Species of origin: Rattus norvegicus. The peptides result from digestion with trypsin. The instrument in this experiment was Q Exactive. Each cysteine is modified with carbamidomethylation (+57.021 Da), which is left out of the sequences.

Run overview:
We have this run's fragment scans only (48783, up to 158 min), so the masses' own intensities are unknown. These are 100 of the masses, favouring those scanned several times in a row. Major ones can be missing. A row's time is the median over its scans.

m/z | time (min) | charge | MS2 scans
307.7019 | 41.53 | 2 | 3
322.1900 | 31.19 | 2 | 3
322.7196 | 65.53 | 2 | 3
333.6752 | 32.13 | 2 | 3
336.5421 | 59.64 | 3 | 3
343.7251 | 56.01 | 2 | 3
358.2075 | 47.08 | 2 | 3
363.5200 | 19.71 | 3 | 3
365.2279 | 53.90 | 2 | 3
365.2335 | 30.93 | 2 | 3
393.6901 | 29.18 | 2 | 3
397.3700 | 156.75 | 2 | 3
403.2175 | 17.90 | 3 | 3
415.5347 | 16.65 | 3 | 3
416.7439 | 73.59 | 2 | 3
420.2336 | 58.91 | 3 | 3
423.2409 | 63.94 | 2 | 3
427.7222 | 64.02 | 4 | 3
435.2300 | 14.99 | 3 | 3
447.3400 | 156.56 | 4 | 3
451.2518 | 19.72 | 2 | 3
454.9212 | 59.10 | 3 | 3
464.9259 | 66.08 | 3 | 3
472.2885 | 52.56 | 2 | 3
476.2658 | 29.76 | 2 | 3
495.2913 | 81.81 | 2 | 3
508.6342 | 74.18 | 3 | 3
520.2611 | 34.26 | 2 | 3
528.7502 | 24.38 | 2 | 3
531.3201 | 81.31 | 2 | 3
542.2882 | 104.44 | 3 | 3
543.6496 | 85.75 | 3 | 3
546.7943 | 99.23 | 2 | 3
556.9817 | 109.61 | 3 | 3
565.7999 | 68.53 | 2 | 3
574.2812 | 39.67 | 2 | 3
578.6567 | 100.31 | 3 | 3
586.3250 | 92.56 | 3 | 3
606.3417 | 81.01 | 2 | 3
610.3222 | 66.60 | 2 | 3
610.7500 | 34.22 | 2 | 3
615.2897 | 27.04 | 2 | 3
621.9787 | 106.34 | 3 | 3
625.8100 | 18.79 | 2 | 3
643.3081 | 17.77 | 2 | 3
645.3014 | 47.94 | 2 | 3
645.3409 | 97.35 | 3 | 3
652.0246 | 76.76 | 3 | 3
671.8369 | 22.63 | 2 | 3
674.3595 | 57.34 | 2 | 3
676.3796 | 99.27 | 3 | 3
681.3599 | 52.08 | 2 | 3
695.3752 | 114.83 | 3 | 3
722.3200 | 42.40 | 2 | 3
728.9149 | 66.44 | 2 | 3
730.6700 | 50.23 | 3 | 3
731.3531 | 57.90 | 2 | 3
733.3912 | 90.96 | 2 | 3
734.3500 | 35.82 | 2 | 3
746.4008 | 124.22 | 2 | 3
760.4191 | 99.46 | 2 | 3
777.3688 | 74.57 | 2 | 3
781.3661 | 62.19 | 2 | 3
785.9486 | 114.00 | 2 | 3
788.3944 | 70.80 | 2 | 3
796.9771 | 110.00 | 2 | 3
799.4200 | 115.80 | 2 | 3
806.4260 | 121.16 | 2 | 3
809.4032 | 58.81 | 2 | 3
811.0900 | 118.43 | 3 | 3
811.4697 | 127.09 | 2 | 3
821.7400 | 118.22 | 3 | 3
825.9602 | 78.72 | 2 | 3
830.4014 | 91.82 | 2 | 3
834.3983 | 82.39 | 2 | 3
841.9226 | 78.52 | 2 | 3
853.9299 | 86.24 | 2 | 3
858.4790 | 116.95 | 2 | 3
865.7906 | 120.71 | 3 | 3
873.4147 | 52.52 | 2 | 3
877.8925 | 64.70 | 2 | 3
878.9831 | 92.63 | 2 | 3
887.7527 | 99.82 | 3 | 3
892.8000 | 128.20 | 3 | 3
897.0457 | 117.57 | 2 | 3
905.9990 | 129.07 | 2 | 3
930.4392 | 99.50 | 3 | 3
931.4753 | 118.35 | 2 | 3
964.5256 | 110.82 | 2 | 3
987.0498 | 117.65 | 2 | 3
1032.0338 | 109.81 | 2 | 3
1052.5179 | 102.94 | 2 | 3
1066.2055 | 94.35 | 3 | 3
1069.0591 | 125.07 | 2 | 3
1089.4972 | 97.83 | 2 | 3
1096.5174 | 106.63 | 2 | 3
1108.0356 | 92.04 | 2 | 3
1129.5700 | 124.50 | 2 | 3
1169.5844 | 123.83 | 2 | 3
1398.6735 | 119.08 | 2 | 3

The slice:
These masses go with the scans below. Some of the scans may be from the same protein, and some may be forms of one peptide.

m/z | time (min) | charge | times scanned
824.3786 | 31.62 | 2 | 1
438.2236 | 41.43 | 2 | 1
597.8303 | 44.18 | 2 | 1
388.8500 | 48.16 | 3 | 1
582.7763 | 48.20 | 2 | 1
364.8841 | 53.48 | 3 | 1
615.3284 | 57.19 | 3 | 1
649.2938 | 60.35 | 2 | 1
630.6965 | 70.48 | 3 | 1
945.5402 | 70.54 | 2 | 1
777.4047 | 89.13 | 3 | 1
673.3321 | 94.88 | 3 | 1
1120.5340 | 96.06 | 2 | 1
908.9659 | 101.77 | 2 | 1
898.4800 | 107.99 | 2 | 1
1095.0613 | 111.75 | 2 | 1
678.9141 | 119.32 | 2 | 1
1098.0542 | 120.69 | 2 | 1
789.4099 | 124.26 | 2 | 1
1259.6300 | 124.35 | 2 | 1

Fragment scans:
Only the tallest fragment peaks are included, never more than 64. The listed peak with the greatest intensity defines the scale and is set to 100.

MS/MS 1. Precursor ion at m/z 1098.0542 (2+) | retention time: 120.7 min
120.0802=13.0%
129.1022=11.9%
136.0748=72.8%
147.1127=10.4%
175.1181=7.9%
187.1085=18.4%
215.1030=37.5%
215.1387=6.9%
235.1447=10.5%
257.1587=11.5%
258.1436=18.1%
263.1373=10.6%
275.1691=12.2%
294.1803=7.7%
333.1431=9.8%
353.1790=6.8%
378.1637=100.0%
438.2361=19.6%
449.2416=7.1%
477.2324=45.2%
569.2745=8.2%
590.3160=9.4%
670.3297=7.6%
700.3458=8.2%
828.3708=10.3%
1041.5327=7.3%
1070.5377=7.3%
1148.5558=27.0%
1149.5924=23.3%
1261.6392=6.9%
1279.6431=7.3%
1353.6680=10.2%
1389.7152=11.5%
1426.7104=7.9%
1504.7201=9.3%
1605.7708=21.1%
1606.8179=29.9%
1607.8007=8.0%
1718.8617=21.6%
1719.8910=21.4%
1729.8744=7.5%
First choice: DVYVITDQIPIFVTMYQK and a sodium ion in place of a proton (+21.982 Da), position not fixed by the fragments - 0.90
Peak labels: {"378.1637": "b3", "136.0748": "imm Y", "477.2324": "b4", "215.1030": "b2", "1148.5558": "b10-H2O", "1718.8617": "y14", "1605.7708": "y13", "438.2361": "y3", "187.1085": "a2", "258.1436": "y2-NH3", "120.0802": "imm F", "275.1691": "y2", "129.1022": "y1-H2O", "257.1587": "y2-H2O", "263.1373": "int(VY)", "235.1447": "int(VY-CO)", "147.1127": "y1", "828.3708": "b7", "590.3160": "b5", "1504.7201": "y12", "569.2745": "y4", "1426.7104": "b12", "670.3297": "y5", "1279.6431": "b11", "215.1387": "int(IT)", "1261.6392": "b11-H2O"}

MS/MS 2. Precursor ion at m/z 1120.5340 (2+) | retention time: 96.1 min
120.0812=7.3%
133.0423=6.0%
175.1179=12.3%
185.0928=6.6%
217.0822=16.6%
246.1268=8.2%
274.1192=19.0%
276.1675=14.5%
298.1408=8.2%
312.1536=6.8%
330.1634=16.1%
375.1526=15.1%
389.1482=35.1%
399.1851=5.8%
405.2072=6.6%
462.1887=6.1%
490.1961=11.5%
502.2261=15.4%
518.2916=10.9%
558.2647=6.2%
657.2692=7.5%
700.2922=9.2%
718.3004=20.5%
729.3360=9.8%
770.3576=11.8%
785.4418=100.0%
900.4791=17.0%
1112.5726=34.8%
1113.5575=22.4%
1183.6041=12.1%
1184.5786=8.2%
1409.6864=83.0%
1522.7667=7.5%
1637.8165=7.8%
First choice: SELCLDLPEAPDDPAVLETR - 0.99
Peak labels: {"785.4418": "y7", "1409.6864": "y13", "389.1482": "int(CLD)", "1112.5726": "y10", "718.3004": "b6", "274.1192": "int(LC)", "900.4791": "y8", "217.0822": "b2", "330.1634": "b3", "276.1675": "y2", "175.1179": "y1", "1183.6041": "y11", "490.1961": "b4", "518.2916": "y4", "700.2922": "b6-H2O", "298.1408": "int(PEA)", "246.1268": "int(LC-CO)", "1637.8165": "y15", "1522.7667": "y14", "312.1536": "b3-H2O", "405.2072": "y3", "133.0423": "imm C(cam)"}

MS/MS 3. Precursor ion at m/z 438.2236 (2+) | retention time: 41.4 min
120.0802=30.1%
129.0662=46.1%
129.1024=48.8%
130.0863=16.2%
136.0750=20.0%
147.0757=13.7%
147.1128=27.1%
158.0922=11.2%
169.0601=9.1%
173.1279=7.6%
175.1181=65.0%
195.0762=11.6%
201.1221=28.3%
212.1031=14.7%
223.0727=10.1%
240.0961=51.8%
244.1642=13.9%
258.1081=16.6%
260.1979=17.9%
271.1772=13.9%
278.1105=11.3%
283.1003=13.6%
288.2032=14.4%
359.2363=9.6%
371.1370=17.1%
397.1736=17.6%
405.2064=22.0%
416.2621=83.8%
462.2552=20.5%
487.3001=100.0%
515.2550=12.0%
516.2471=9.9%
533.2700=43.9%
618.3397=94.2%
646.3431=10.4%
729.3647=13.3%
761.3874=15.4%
First choice: EQMAGALR - 0.99
Peak labels: {"487.3001": "y5", "618.3397": "y6", "416.2621": "y4", "175.1181": "y1", "240.0961": "b2-H2O", "129.0662": "int(AG)", "371.1370": "b3-H2O", "258.1081": "b2", "288.2032": "y2", "271.1772": "y2-NH3", "729.3647": "y7-NH3", "158.0922": "y1-NH3", "359.2363": "y3"}

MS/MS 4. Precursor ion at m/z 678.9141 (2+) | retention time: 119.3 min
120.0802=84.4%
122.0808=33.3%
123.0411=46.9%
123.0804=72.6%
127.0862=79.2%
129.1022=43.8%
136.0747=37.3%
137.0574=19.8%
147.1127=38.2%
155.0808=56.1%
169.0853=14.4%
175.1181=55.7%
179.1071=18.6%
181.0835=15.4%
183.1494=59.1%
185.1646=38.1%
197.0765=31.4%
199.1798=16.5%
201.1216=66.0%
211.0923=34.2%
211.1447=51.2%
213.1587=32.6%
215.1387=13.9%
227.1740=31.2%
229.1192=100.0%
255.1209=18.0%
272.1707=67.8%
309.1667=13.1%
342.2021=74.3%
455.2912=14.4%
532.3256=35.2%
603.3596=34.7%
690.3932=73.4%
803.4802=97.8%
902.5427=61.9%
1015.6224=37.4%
First choice: EVLLVLSAPFLR - 0.99
Peak labels: {"229.1192": "b2", "803.4802": "y7", "120.0802": "imm F", "342.2021": "b3", "690.3932": "y6", "201.1216": "a2", "902.5427": "y8", "175.1181": "y1", "185.1646": "int(VL-CO)", "1015.6224": "y9", "532.3256": "y4", "603.3596": "y5", "213.1587": "int(VL)", "227.1740": "int(LL)", "199.1798": "int(LL-CO)", "455.2912": "b4"}

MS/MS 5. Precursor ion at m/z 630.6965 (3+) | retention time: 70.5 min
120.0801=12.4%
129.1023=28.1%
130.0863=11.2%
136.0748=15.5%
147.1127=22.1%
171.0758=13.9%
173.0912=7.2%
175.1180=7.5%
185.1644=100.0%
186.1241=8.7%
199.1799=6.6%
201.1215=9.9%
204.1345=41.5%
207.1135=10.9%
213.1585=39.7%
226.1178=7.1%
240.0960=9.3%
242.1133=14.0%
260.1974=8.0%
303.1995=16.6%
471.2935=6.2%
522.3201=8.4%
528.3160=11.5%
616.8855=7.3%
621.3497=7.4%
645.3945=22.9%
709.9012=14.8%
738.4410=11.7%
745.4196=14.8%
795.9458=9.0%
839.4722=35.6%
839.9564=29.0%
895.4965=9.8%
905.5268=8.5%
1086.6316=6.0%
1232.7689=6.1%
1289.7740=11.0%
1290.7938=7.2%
First choice: VLSTAEGPQLRPLGPAVGK - 0.99
Peak labels: {"185.1644": "a2", "204.1345": "y2", "213.1585": "b2", "839.4722": "y17²⁺", "129.1023": "y1-H2O", "645.3945": "y13²⁺", "147.1127": "y1", "303.1995": "y3", "745.4196": "y15²⁺", "709.9012": "y14²⁺", "738.4410": "y8", "528.3160": "y6", "130.0863": "y1-NH3", "1289.7740": "y13", "201.1215": "int(LS)", "795.9458": "y16²⁺", "186.1241": "y2-H2O", "616.8855": "y12²⁺", "173.0912": "int(TA)", "226.1178": "int(PQ)", "471.2935": "y5", "1232.7689": "y12"}

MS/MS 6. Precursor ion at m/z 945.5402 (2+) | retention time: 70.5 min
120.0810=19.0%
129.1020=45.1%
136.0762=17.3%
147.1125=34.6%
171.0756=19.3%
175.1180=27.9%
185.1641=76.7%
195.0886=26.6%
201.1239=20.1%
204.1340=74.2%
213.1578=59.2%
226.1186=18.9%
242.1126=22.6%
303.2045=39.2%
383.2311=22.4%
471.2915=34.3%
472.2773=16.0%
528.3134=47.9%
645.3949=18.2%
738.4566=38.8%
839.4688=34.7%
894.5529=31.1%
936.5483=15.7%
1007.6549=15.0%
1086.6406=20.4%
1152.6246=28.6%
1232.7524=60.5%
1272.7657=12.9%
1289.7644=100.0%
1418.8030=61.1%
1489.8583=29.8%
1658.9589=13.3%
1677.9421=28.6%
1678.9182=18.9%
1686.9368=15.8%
Same neutral mass as scan 5, in a different charge state and at about the same time. The peaks in common include that scan's y3, y5, y6, y8, y12, y13, y13²⁺ and y17²⁺.
First choice: VLSTAEGPQLRPLGPAVGK - 0.99
Peak labels: {"1289.7644": "y13", "185.1641": "a2", "204.1340": "y2", "1418.8030": "y14", "1232.7524": "y12", "213.1578": "b2", "528.3134": "y6", "129.1020": "y1-H2O", "303.2045": "y3", "738.4566": "y8", "839.4688": "y17²⁺", "147.1125": "y1", "471.2915": "y5", "894.5529": "y9", "1489.8583": "y15", "1152.6246": "b11", "1677.9421": "y17", "383.2311": "b4-H2O", "201.1239": "int(LS)", "226.1186": "int(PQ)", "645.3949": "y13²⁺", "472.2773": "b5", "1686.9368": "b17", "936.5483": "prec-H2O²⁺", "1007.6549": "y10", "1658.9589": "a17", "1272.7657": "y13-NH3"}

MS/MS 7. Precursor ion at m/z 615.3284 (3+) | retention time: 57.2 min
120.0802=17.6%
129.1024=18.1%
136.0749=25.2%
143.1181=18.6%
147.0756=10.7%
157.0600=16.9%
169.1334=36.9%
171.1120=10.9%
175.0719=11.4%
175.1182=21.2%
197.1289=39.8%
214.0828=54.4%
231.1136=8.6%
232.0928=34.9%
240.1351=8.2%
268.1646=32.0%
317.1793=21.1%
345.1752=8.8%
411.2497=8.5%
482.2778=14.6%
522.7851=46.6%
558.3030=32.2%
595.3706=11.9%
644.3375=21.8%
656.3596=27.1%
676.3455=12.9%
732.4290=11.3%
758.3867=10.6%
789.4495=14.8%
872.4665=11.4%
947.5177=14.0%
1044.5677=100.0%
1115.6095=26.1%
First choice: SSGLSTPVAPSAGHLAHVR - 0.99
Peak labels: {"1044.5677": "y10", "214.0828": "b3-H2O", "522.7851": "y10²⁺", "197.1289": "int(PV)", "169.1334": "int(PV-CO)", "232.0928": "b3", "558.3030": "y11²⁺", "268.1646": "int(PVA)", "656.3596": "y13²⁺", "1115.6095": "y11", "175.1182": "y1", "317.1793": "a4", "143.1181": "int(GL-CO)", "157.0600": "b2-H2O", "789.4495": "y7", "482.2778": "y4", "947.5177": "y9", "595.3706": "y5", "175.0719": "b2", "732.4290": "y6", "171.1120": "int(GL)", "147.0756": "a2", "345.1752": "b4", "411.2497": "y3"}

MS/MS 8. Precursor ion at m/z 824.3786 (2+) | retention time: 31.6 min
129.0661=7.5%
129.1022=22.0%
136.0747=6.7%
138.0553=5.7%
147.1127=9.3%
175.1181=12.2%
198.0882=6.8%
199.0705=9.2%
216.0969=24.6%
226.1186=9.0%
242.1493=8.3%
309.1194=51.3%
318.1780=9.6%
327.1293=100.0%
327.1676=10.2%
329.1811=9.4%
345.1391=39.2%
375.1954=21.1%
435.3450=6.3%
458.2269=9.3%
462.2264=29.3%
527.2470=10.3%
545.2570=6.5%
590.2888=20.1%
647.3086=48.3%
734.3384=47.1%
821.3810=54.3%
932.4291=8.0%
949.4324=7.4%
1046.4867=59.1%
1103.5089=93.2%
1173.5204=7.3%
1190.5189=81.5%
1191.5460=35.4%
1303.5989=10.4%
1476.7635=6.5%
First choice: ESQLSGPQSSGGASGGGGK - 0.99
Peak labels: {"327.1293": "b3-H2O", "1103.5089": "y14", "1190.5189": "y15", "1046.4867": "y13", "821.3810": "y11", "647.3086": "y9", "734.3384": "y10", "345.1391": "b3", "462.2264": "y6", "216.0969": "int(SQ)", "129.1022": "y1-H2O", "375.1954": "y5", "590.2888": "y8", "1303.5989": "y16", "527.2470": "b5-H2O", "318.1780": "y4", "329.1811": "int(SQL)", "147.1127": "y1", "458.2269": "b4", "199.0705": "b2-H2O", "226.1186": "int(PQ)", "242.1493": "int(QL)", "129.0661": "int(GA)", "949.4324": "y12", "1173.5204": "y15-NH3", "198.0882": "int(SQ-H2O)", "545.2570": "b5"}

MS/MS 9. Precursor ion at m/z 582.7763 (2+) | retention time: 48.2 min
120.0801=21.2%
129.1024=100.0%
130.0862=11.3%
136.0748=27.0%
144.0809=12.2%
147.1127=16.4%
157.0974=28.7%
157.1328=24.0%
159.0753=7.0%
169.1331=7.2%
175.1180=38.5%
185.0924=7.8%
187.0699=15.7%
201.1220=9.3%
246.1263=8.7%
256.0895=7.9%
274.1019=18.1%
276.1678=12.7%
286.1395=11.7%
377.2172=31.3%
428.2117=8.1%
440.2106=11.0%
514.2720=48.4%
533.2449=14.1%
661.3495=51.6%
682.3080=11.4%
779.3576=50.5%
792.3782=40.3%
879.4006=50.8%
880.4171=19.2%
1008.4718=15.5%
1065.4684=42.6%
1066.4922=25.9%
First choice: VGESMFHTTR - 0.99
Peak labels: {"129.1024": "a2", "661.3495": "y5", "879.4006": "y7", "514.2720": "y4", "1065.4684": "y9", "792.3782": "y6", "175.1180": "y1", "377.2172": "y3", "157.0974": "b2", "120.0801": "imm F", "274.1019": "int(GES)", "187.0699": "int(GE)", "1008.4718": "y8", "533.2449": "y9²⁺", "276.1678": "y2", "286.1395": "b3", "440.2106": "y7²⁺", "159.0753": "int(GE-CO)"}

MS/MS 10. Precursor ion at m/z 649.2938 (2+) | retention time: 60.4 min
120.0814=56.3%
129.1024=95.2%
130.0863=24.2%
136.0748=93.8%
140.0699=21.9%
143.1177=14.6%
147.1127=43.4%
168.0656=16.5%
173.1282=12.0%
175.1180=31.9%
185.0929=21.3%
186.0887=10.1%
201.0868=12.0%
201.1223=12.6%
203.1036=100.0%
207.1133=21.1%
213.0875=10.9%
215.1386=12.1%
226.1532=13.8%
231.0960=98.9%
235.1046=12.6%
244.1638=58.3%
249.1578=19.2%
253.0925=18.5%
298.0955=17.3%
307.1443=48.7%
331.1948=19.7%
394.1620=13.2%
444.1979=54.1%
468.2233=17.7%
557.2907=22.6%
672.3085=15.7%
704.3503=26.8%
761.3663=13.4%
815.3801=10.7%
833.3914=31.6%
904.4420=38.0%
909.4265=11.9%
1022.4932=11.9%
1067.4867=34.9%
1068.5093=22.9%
First choice: TEYAEFLHCK - 0.99
Peak labels: {"203.1036": "a2", "231.0960": "b2", "129.1024": "y1-H2O", "136.0748": "imm Y", "120.0814": "imm F", "444.1979": "y3", "307.1443": "y2", "147.1127": "y1", "904.4420": "y7", "1067.4867": "y8", "833.3914": "y6", "704.3503": "y5", "130.0863": "y1-NH3", "557.2907": "y4", "207.1133": "int(YA-CO)", "298.0955": "int(HC)", "394.1620": "b3", "235.1046": "int(YA)", "201.0868": "int(AE)", "213.0875": "b2-H2O", "815.3801": "y6-H2O"}

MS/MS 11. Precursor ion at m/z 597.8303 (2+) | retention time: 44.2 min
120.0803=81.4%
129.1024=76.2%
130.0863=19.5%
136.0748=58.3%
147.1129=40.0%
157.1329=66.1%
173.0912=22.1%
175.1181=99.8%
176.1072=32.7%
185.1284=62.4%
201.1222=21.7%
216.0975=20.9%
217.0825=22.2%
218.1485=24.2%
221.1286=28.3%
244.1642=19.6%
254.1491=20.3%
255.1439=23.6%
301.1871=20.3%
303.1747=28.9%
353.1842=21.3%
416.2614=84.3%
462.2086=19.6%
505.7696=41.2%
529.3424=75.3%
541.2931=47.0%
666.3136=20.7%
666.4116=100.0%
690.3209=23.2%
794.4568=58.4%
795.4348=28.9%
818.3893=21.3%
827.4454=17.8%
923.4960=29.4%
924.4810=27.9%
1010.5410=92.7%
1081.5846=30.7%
First choice: IASEQHILQR - 0.99
Peak labels: {"666.4116": "y5", "175.1181": "y1", "1010.5410": "y8", "416.2614": "y3", "529.3424": "y4", "157.1329": "a2", "185.1284": "b2", "794.4568": "y6", "541.2931": "y9²⁺", "505.7696": "y8²⁺", "1081.5846": "y9", "923.4960": "y7", "303.1747": "y2", "217.0825": "int(SE)", "666.3136": "b6", "254.1491": "b3-H2O", "244.1642": "a3"}

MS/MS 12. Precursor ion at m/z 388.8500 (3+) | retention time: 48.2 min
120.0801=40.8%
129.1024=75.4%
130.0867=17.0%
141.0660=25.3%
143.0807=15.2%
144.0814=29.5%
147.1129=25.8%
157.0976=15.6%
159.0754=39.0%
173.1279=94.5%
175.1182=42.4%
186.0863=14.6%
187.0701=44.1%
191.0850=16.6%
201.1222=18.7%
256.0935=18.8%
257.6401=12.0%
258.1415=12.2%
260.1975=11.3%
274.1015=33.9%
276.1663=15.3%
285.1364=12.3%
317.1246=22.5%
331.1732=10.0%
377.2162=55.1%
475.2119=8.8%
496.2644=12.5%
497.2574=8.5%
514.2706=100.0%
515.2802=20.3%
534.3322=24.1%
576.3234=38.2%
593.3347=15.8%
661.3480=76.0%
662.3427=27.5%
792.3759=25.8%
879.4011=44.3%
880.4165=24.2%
The same neutral mass as scan 9, in a different charge state and at about the same time. Recurring here: scan 9's b2, y1, y2, y3, y4, y5, y6 and y7.
First choice: VGESMFHTTR - 0.90
Peak labels: {"514.2706": "y4", "661.3480": "y5", "129.1024": "a2", "377.2162": "y3", "879.4011": "y7", "187.0701": "int(GE)", "175.1182": "y1", "120.0801": "imm F", "159.0754": "int(GE-CO)", "274.1015": "int(GES)", "792.3759": "y6", "256.0935": "int(GES-H2O)", "157.0976": "b2", "276.1663": "y2", "496.2644": "y4-H2O", "285.1364": "int(FH)", "258.1415": "a3", "257.6401": "y4²⁺", "331.1732": "y5²⁺"}

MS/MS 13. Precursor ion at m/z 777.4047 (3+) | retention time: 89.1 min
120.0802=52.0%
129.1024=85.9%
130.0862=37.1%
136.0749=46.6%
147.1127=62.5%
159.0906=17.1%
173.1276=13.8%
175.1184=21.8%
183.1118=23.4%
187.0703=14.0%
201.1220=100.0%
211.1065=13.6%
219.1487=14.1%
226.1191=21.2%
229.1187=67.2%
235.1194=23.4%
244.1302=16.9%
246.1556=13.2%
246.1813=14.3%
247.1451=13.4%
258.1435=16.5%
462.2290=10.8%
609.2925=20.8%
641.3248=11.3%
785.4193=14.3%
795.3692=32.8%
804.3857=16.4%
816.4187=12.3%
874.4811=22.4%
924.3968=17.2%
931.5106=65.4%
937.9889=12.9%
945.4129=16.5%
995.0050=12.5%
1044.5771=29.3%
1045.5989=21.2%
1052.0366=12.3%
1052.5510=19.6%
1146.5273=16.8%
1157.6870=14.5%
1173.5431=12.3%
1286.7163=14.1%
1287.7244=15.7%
First choice: EVLDKNDMVELLGPRPFTEK - 0.90
Peak labels: {"201.1220": "a2", "129.1024": "y1-H2O", "229.1187": "b2", "931.5106": "y8", "147.1127": "y1", "120.0802": "imm F", "130.0862": "y1-NH3", "1044.5771": "y9", "874.4811": "y7", "244.1302": "int(DK)", "258.1435": "y2-H2O", "1287.7244": "y11 iso1", "1157.6870": "y10", "1286.7163": "y11", "211.1065": "b2-H2O", "995.0050": "y17²⁺", "816.4187": "y14²⁺", "1173.5431": "b10"}

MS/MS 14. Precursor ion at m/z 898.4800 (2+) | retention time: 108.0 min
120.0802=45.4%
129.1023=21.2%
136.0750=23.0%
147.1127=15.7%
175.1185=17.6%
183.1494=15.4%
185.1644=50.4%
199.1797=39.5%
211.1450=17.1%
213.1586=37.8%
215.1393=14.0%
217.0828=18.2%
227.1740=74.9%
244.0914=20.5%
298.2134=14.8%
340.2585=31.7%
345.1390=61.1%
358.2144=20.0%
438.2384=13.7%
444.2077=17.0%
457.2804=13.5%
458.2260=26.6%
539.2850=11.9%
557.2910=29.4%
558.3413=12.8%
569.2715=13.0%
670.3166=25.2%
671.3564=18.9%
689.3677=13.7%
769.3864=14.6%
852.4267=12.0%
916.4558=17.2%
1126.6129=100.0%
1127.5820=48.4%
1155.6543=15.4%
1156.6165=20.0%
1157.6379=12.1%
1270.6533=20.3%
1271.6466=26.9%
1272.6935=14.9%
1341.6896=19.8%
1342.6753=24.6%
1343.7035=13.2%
Compared with scan 1, the neutral mass is about 399.15 Da lighter. Recurring here: that scan's y1, y3, y4 and y5.
First choice: VITDQIPIFVTMYQK - 0.99
Peak labels: {"345.1390": "int(TDQ)", "185.1644": "a2", "120.0802": "imm F", "213.1586": "b2", "557.2910": "b5", "458.2260": "int(ITDQ)", "670.3166": "y5", "136.0750": "imm Y", "129.1023": "y1-H2O", "1341.6896": "b12-NH3", "916.4558": "y7", "147.1127": "y1", "769.3864": "y6", "689.3677": "int(PIFVTM)", "438.2384": "y3", "457.2804": "int(PIFV)", "569.2715": "y4", "539.2850": "b5-H2O"}

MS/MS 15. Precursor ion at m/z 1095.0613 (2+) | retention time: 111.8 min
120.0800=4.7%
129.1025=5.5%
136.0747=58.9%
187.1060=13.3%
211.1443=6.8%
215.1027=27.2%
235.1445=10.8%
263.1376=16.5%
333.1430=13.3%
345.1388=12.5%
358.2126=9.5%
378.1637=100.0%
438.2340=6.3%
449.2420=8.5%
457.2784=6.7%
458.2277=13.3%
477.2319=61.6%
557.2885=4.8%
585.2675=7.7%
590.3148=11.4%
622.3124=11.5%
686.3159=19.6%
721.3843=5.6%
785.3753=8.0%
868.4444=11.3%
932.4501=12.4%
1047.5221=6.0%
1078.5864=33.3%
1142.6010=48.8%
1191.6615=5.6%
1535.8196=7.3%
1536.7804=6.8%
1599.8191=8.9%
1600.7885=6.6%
Against scan 1, this peptide measures about 5.99 Da lighter. Recurring here: that scan's b2, b3, b4, b5 and y3. Moved by the same mass: scan 1's y13 to 1599.8191.
First choice: DVYVITDQIPIFVTM(ox)YQK - 0.99
Peak labels: {"378.1637": "b3", "477.2319": "b4", "136.0747": "imm Y", "1142.6010": "y9", "1078.5864": "y9-CH4SO", "215.1027": "b2", "686.3159": "y5", "263.1376": "int(VY)", "187.1060": "a2", "345.1388": "int(TDQ)", "932.4501": "y7", "622.3124": "y5-CH4SO", "590.3148": "b5", "235.1445": "int(VY-CO)", "358.2126": "int(PIF)", "1599.8191": "y13", "785.3753": "y6", "585.2675": "y4", "211.1443": "int(IP)", "457.2784": "int(PIFV)", "438.2340": "y3", "1047.5221": "b9", "721.3843": "y6-CH4SO", "129.1025": "y1-H2O", "120.0800": "imm F"}

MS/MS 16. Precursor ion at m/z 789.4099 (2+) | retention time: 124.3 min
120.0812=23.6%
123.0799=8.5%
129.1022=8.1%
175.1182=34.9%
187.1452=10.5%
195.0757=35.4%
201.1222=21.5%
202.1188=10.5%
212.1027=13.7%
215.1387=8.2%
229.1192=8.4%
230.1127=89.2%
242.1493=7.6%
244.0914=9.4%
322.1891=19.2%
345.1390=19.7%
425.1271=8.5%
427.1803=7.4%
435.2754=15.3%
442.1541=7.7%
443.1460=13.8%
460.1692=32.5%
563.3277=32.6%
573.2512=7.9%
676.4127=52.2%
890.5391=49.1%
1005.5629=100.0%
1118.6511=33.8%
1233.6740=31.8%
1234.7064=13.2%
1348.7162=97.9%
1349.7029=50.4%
First choice: TQDDIDTILQLFR - 0.99
Peak labels: {"1005.5629": "y8", "1348.7162": "y11", "230.1127": "b2", "676.4127": "y5", "890.5391": "y7", "175.1182": "y1", "1118.6511": "y9", "563.3277": "y4", "460.1692": "b4", "1233.6740": "y10", "120.0812": "imm F", "201.1222": "int(DI-CO)", "345.1390": "b3", "322.1891": "y2", "435.2754": "y3", "443.1460": "b4-NH3", "212.1027": "b2-H2O", "202.1188": "a2", "187.1452": "int(TI-CO)", "244.0914": "int(QD)", "229.1192": "int(DI)", "215.1387": "int(TI)", "573.2512": "b5", "442.1541": "b4-H2O", "242.1493": "int(LQ)"}

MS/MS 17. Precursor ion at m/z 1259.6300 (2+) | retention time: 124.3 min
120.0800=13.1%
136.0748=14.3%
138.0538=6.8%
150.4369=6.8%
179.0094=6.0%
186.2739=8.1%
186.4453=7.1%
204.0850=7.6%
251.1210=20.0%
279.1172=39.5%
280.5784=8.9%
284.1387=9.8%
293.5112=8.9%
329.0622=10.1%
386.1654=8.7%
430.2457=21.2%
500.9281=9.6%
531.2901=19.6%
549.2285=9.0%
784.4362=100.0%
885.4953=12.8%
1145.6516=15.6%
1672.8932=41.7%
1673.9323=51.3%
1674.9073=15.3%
First choice: MFYSSTGAPISVMFLTPGVTPWK selected as M+1 - 0.90
Peak labels: {"784.4362": "y7", "1672.8932": "y15", "279.1172": "b2", "430.2457": "y3", "251.1210": "a2", "531.2901": "y4", "1145.6516": "y10", "136.0748": "imm Y", "120.0800": "imm F", "885.4953": "y8", "284.1387": "int(PW)"}

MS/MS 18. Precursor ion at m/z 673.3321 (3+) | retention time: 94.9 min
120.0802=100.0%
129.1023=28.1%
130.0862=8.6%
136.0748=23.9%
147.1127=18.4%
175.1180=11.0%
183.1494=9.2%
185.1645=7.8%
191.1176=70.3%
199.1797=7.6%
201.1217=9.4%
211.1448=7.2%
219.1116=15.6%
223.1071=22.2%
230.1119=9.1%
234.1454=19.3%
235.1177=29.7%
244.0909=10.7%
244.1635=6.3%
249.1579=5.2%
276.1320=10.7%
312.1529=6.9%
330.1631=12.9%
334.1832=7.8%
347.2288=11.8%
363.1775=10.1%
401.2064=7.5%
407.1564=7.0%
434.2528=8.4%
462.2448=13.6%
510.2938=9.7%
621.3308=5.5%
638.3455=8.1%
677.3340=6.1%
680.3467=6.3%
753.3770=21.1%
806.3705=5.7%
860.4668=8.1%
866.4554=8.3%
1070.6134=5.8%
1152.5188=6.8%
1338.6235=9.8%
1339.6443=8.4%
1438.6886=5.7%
First choice: AFGAPHVVEDEIDQYLSK - 0.99
Peak labels: {"120.0802": "imm F", "191.1176": "a2", "235.1177": "int(PH)", "129.1023": "y1-H2O", "136.0748": "imm Y", "753.3770": "y6", "234.1454": "y2", "147.1127": "y1", "219.1116": "b2", "347.2288": "y3", "244.0909": "int(DQ)", "276.1320": "b3", "363.1775": "int(GAPH)", "1338.6235": "y11", "510.2938": "y4", "201.1217": "int(LS)", "130.0862": "y1-NH3", "866.4554": "y7", "638.3455": "y5", "334.1832": "int(PHV)", "407.1564": "int(DQY)", "1152.5188": "b11", "680.3467": "b7", "621.3308": "y5-NH3"}

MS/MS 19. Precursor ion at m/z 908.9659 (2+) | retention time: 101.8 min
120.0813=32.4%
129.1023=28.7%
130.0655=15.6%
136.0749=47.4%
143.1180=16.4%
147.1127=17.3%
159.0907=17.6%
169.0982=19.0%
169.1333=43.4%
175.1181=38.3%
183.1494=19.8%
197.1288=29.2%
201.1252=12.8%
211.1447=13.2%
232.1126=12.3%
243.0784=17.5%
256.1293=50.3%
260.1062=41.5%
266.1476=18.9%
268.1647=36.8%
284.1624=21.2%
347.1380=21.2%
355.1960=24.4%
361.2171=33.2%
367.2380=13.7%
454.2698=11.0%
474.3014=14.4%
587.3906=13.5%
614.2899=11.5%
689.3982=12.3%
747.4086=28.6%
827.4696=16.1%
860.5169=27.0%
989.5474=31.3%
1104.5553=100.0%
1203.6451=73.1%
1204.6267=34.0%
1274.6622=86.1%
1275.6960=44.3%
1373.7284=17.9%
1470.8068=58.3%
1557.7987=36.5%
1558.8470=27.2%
First choice: VCSPVAVDELCLLSVR - 0.99
Peak labels: {"1104.5553": "y9", "1274.6622": "y11", "1203.6451": "y10", "1470.8068": "y13", "169.1333": "int(PV-CO)", "260.1062": "b2", "175.1181": "y1", "268.1647": "int(PVA)", "361.2171": "y3", "989.5474": "y8", "197.1288": "int(PV)", "747.4086": "y6", "860.5169": "y7", "355.1960": "int(SPVA)", "347.1380": "b3", "1373.7284": "y12", "474.3014": "y4", "587.3906": "y5", "232.1126": "a2", "614.2899": "b6"}

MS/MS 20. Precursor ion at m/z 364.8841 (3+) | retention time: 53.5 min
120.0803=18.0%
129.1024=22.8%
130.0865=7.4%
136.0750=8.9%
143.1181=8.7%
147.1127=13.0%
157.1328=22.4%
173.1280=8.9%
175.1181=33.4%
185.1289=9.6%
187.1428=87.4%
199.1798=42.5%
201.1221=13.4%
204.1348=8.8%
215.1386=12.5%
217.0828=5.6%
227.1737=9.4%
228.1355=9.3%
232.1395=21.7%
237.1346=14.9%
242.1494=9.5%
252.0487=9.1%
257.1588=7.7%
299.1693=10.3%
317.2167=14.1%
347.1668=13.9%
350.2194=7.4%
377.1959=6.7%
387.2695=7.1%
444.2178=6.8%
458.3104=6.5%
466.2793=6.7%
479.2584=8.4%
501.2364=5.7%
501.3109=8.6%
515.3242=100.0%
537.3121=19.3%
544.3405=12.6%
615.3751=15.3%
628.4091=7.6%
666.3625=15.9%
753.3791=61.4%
First choice: ILISEAYKR - 0.99
Peak labels: {"753.3791": "y6", "199.1798": "a2", "175.1181": "y1", "537.3121": "y4", "666.3625": "y5", "227.1737": "b2", "136.0750": "imm Y", "466.2793": "y3", "377.1959": "y6²⁺"}
Probably co-isolated: VHIEIGPDGR/3 at m/z 364.86, with y2 232.1395, b2 237.1346, y3 347.1668, b3 350.2194, y4 444.2178, b4 479.2584, y5 501.2364

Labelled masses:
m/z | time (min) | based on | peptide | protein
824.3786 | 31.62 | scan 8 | ESQLSGPQSSGGASGGGGK | Afg3l2
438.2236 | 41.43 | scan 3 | EQMAGALR | Kank2
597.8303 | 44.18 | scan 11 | IASEQHILQR | Smpdl3b
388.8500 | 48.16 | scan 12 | VGESMFHTTR | Yjefn3
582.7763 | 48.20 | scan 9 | VGESMFHTTR | Yjefn3
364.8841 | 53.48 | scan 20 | ILISEAYKR | Afg3l2
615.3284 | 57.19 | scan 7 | SSGLSTPVAPSAGHLAHVR | Kank2
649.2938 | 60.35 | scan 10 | TEYAEFLHCK | Dnm2 (or a close relative)
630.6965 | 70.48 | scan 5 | VLSTAEGPQLRPLGPAVGK | Kank2
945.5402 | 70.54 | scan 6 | VLSTAEGPQLRPLGPAVGK | Kank2
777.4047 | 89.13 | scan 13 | EVLDKNDMVELLGPRPFTEK | Afg3l2
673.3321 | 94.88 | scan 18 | AFGAPHVVEDEIDQYLSK | Nploc4
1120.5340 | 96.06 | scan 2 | SELCLDLPEAPDDPAVLETR | Kank2
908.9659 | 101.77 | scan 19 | VCSPVAVDELCLLSVR | Gpnmb
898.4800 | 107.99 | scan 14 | VITDQIPIFVTMYQK | Gpnmb
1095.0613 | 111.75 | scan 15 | DVYVITDQIPIFVTM(ox)YQK | Gpnmb
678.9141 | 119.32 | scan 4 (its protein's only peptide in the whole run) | EVLLVLSAPFLR | Tbc1d4 (rests on one peptide)
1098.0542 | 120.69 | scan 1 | DVYVITDQIPIFVTMYQK, carrying a sodium ion in place of a proton (+21.982 Da) at an undetermined site | Gpnmb
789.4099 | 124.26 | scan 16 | TQDDIDTILQLFR | Kank2
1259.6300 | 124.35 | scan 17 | MFYSSTGAPISVMFLTPGVTPWK selected as M+1 | Smpdl3b

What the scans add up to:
- Scans 1, 14, 15 and 19: 3 peptides of Transmembrane glycoprotein NMB (Gpnmb, Q6P7C7). These scans cover residues 228-245 and 442-457 of its 572 residues.
- Scans 2, 3, 5, 6, 7 and 16: 5 peptides of KN motif and ankyrin repeat domain-containing protein 2 (Kank2, D3ZD05). These scans cover residues 173-199, 248-267, 534-552 and 711-723 of its 847 residues.
- Scans 8, 13 and 20: 3 peptides of AFG3 like matrix AAA peptidase subunit 2 (Afg3l2, F1LN92). These scans cover residues 98-116, 702-710 and 733-752 of its 802 residues.
- Scans 11 and 17: 2 peptides of Acid sphingomyelinase-like phosphodiesterase (Smpdl3b, Q4V7D9). These scans cover residues 285-307 and 382-391 of its 456 residues.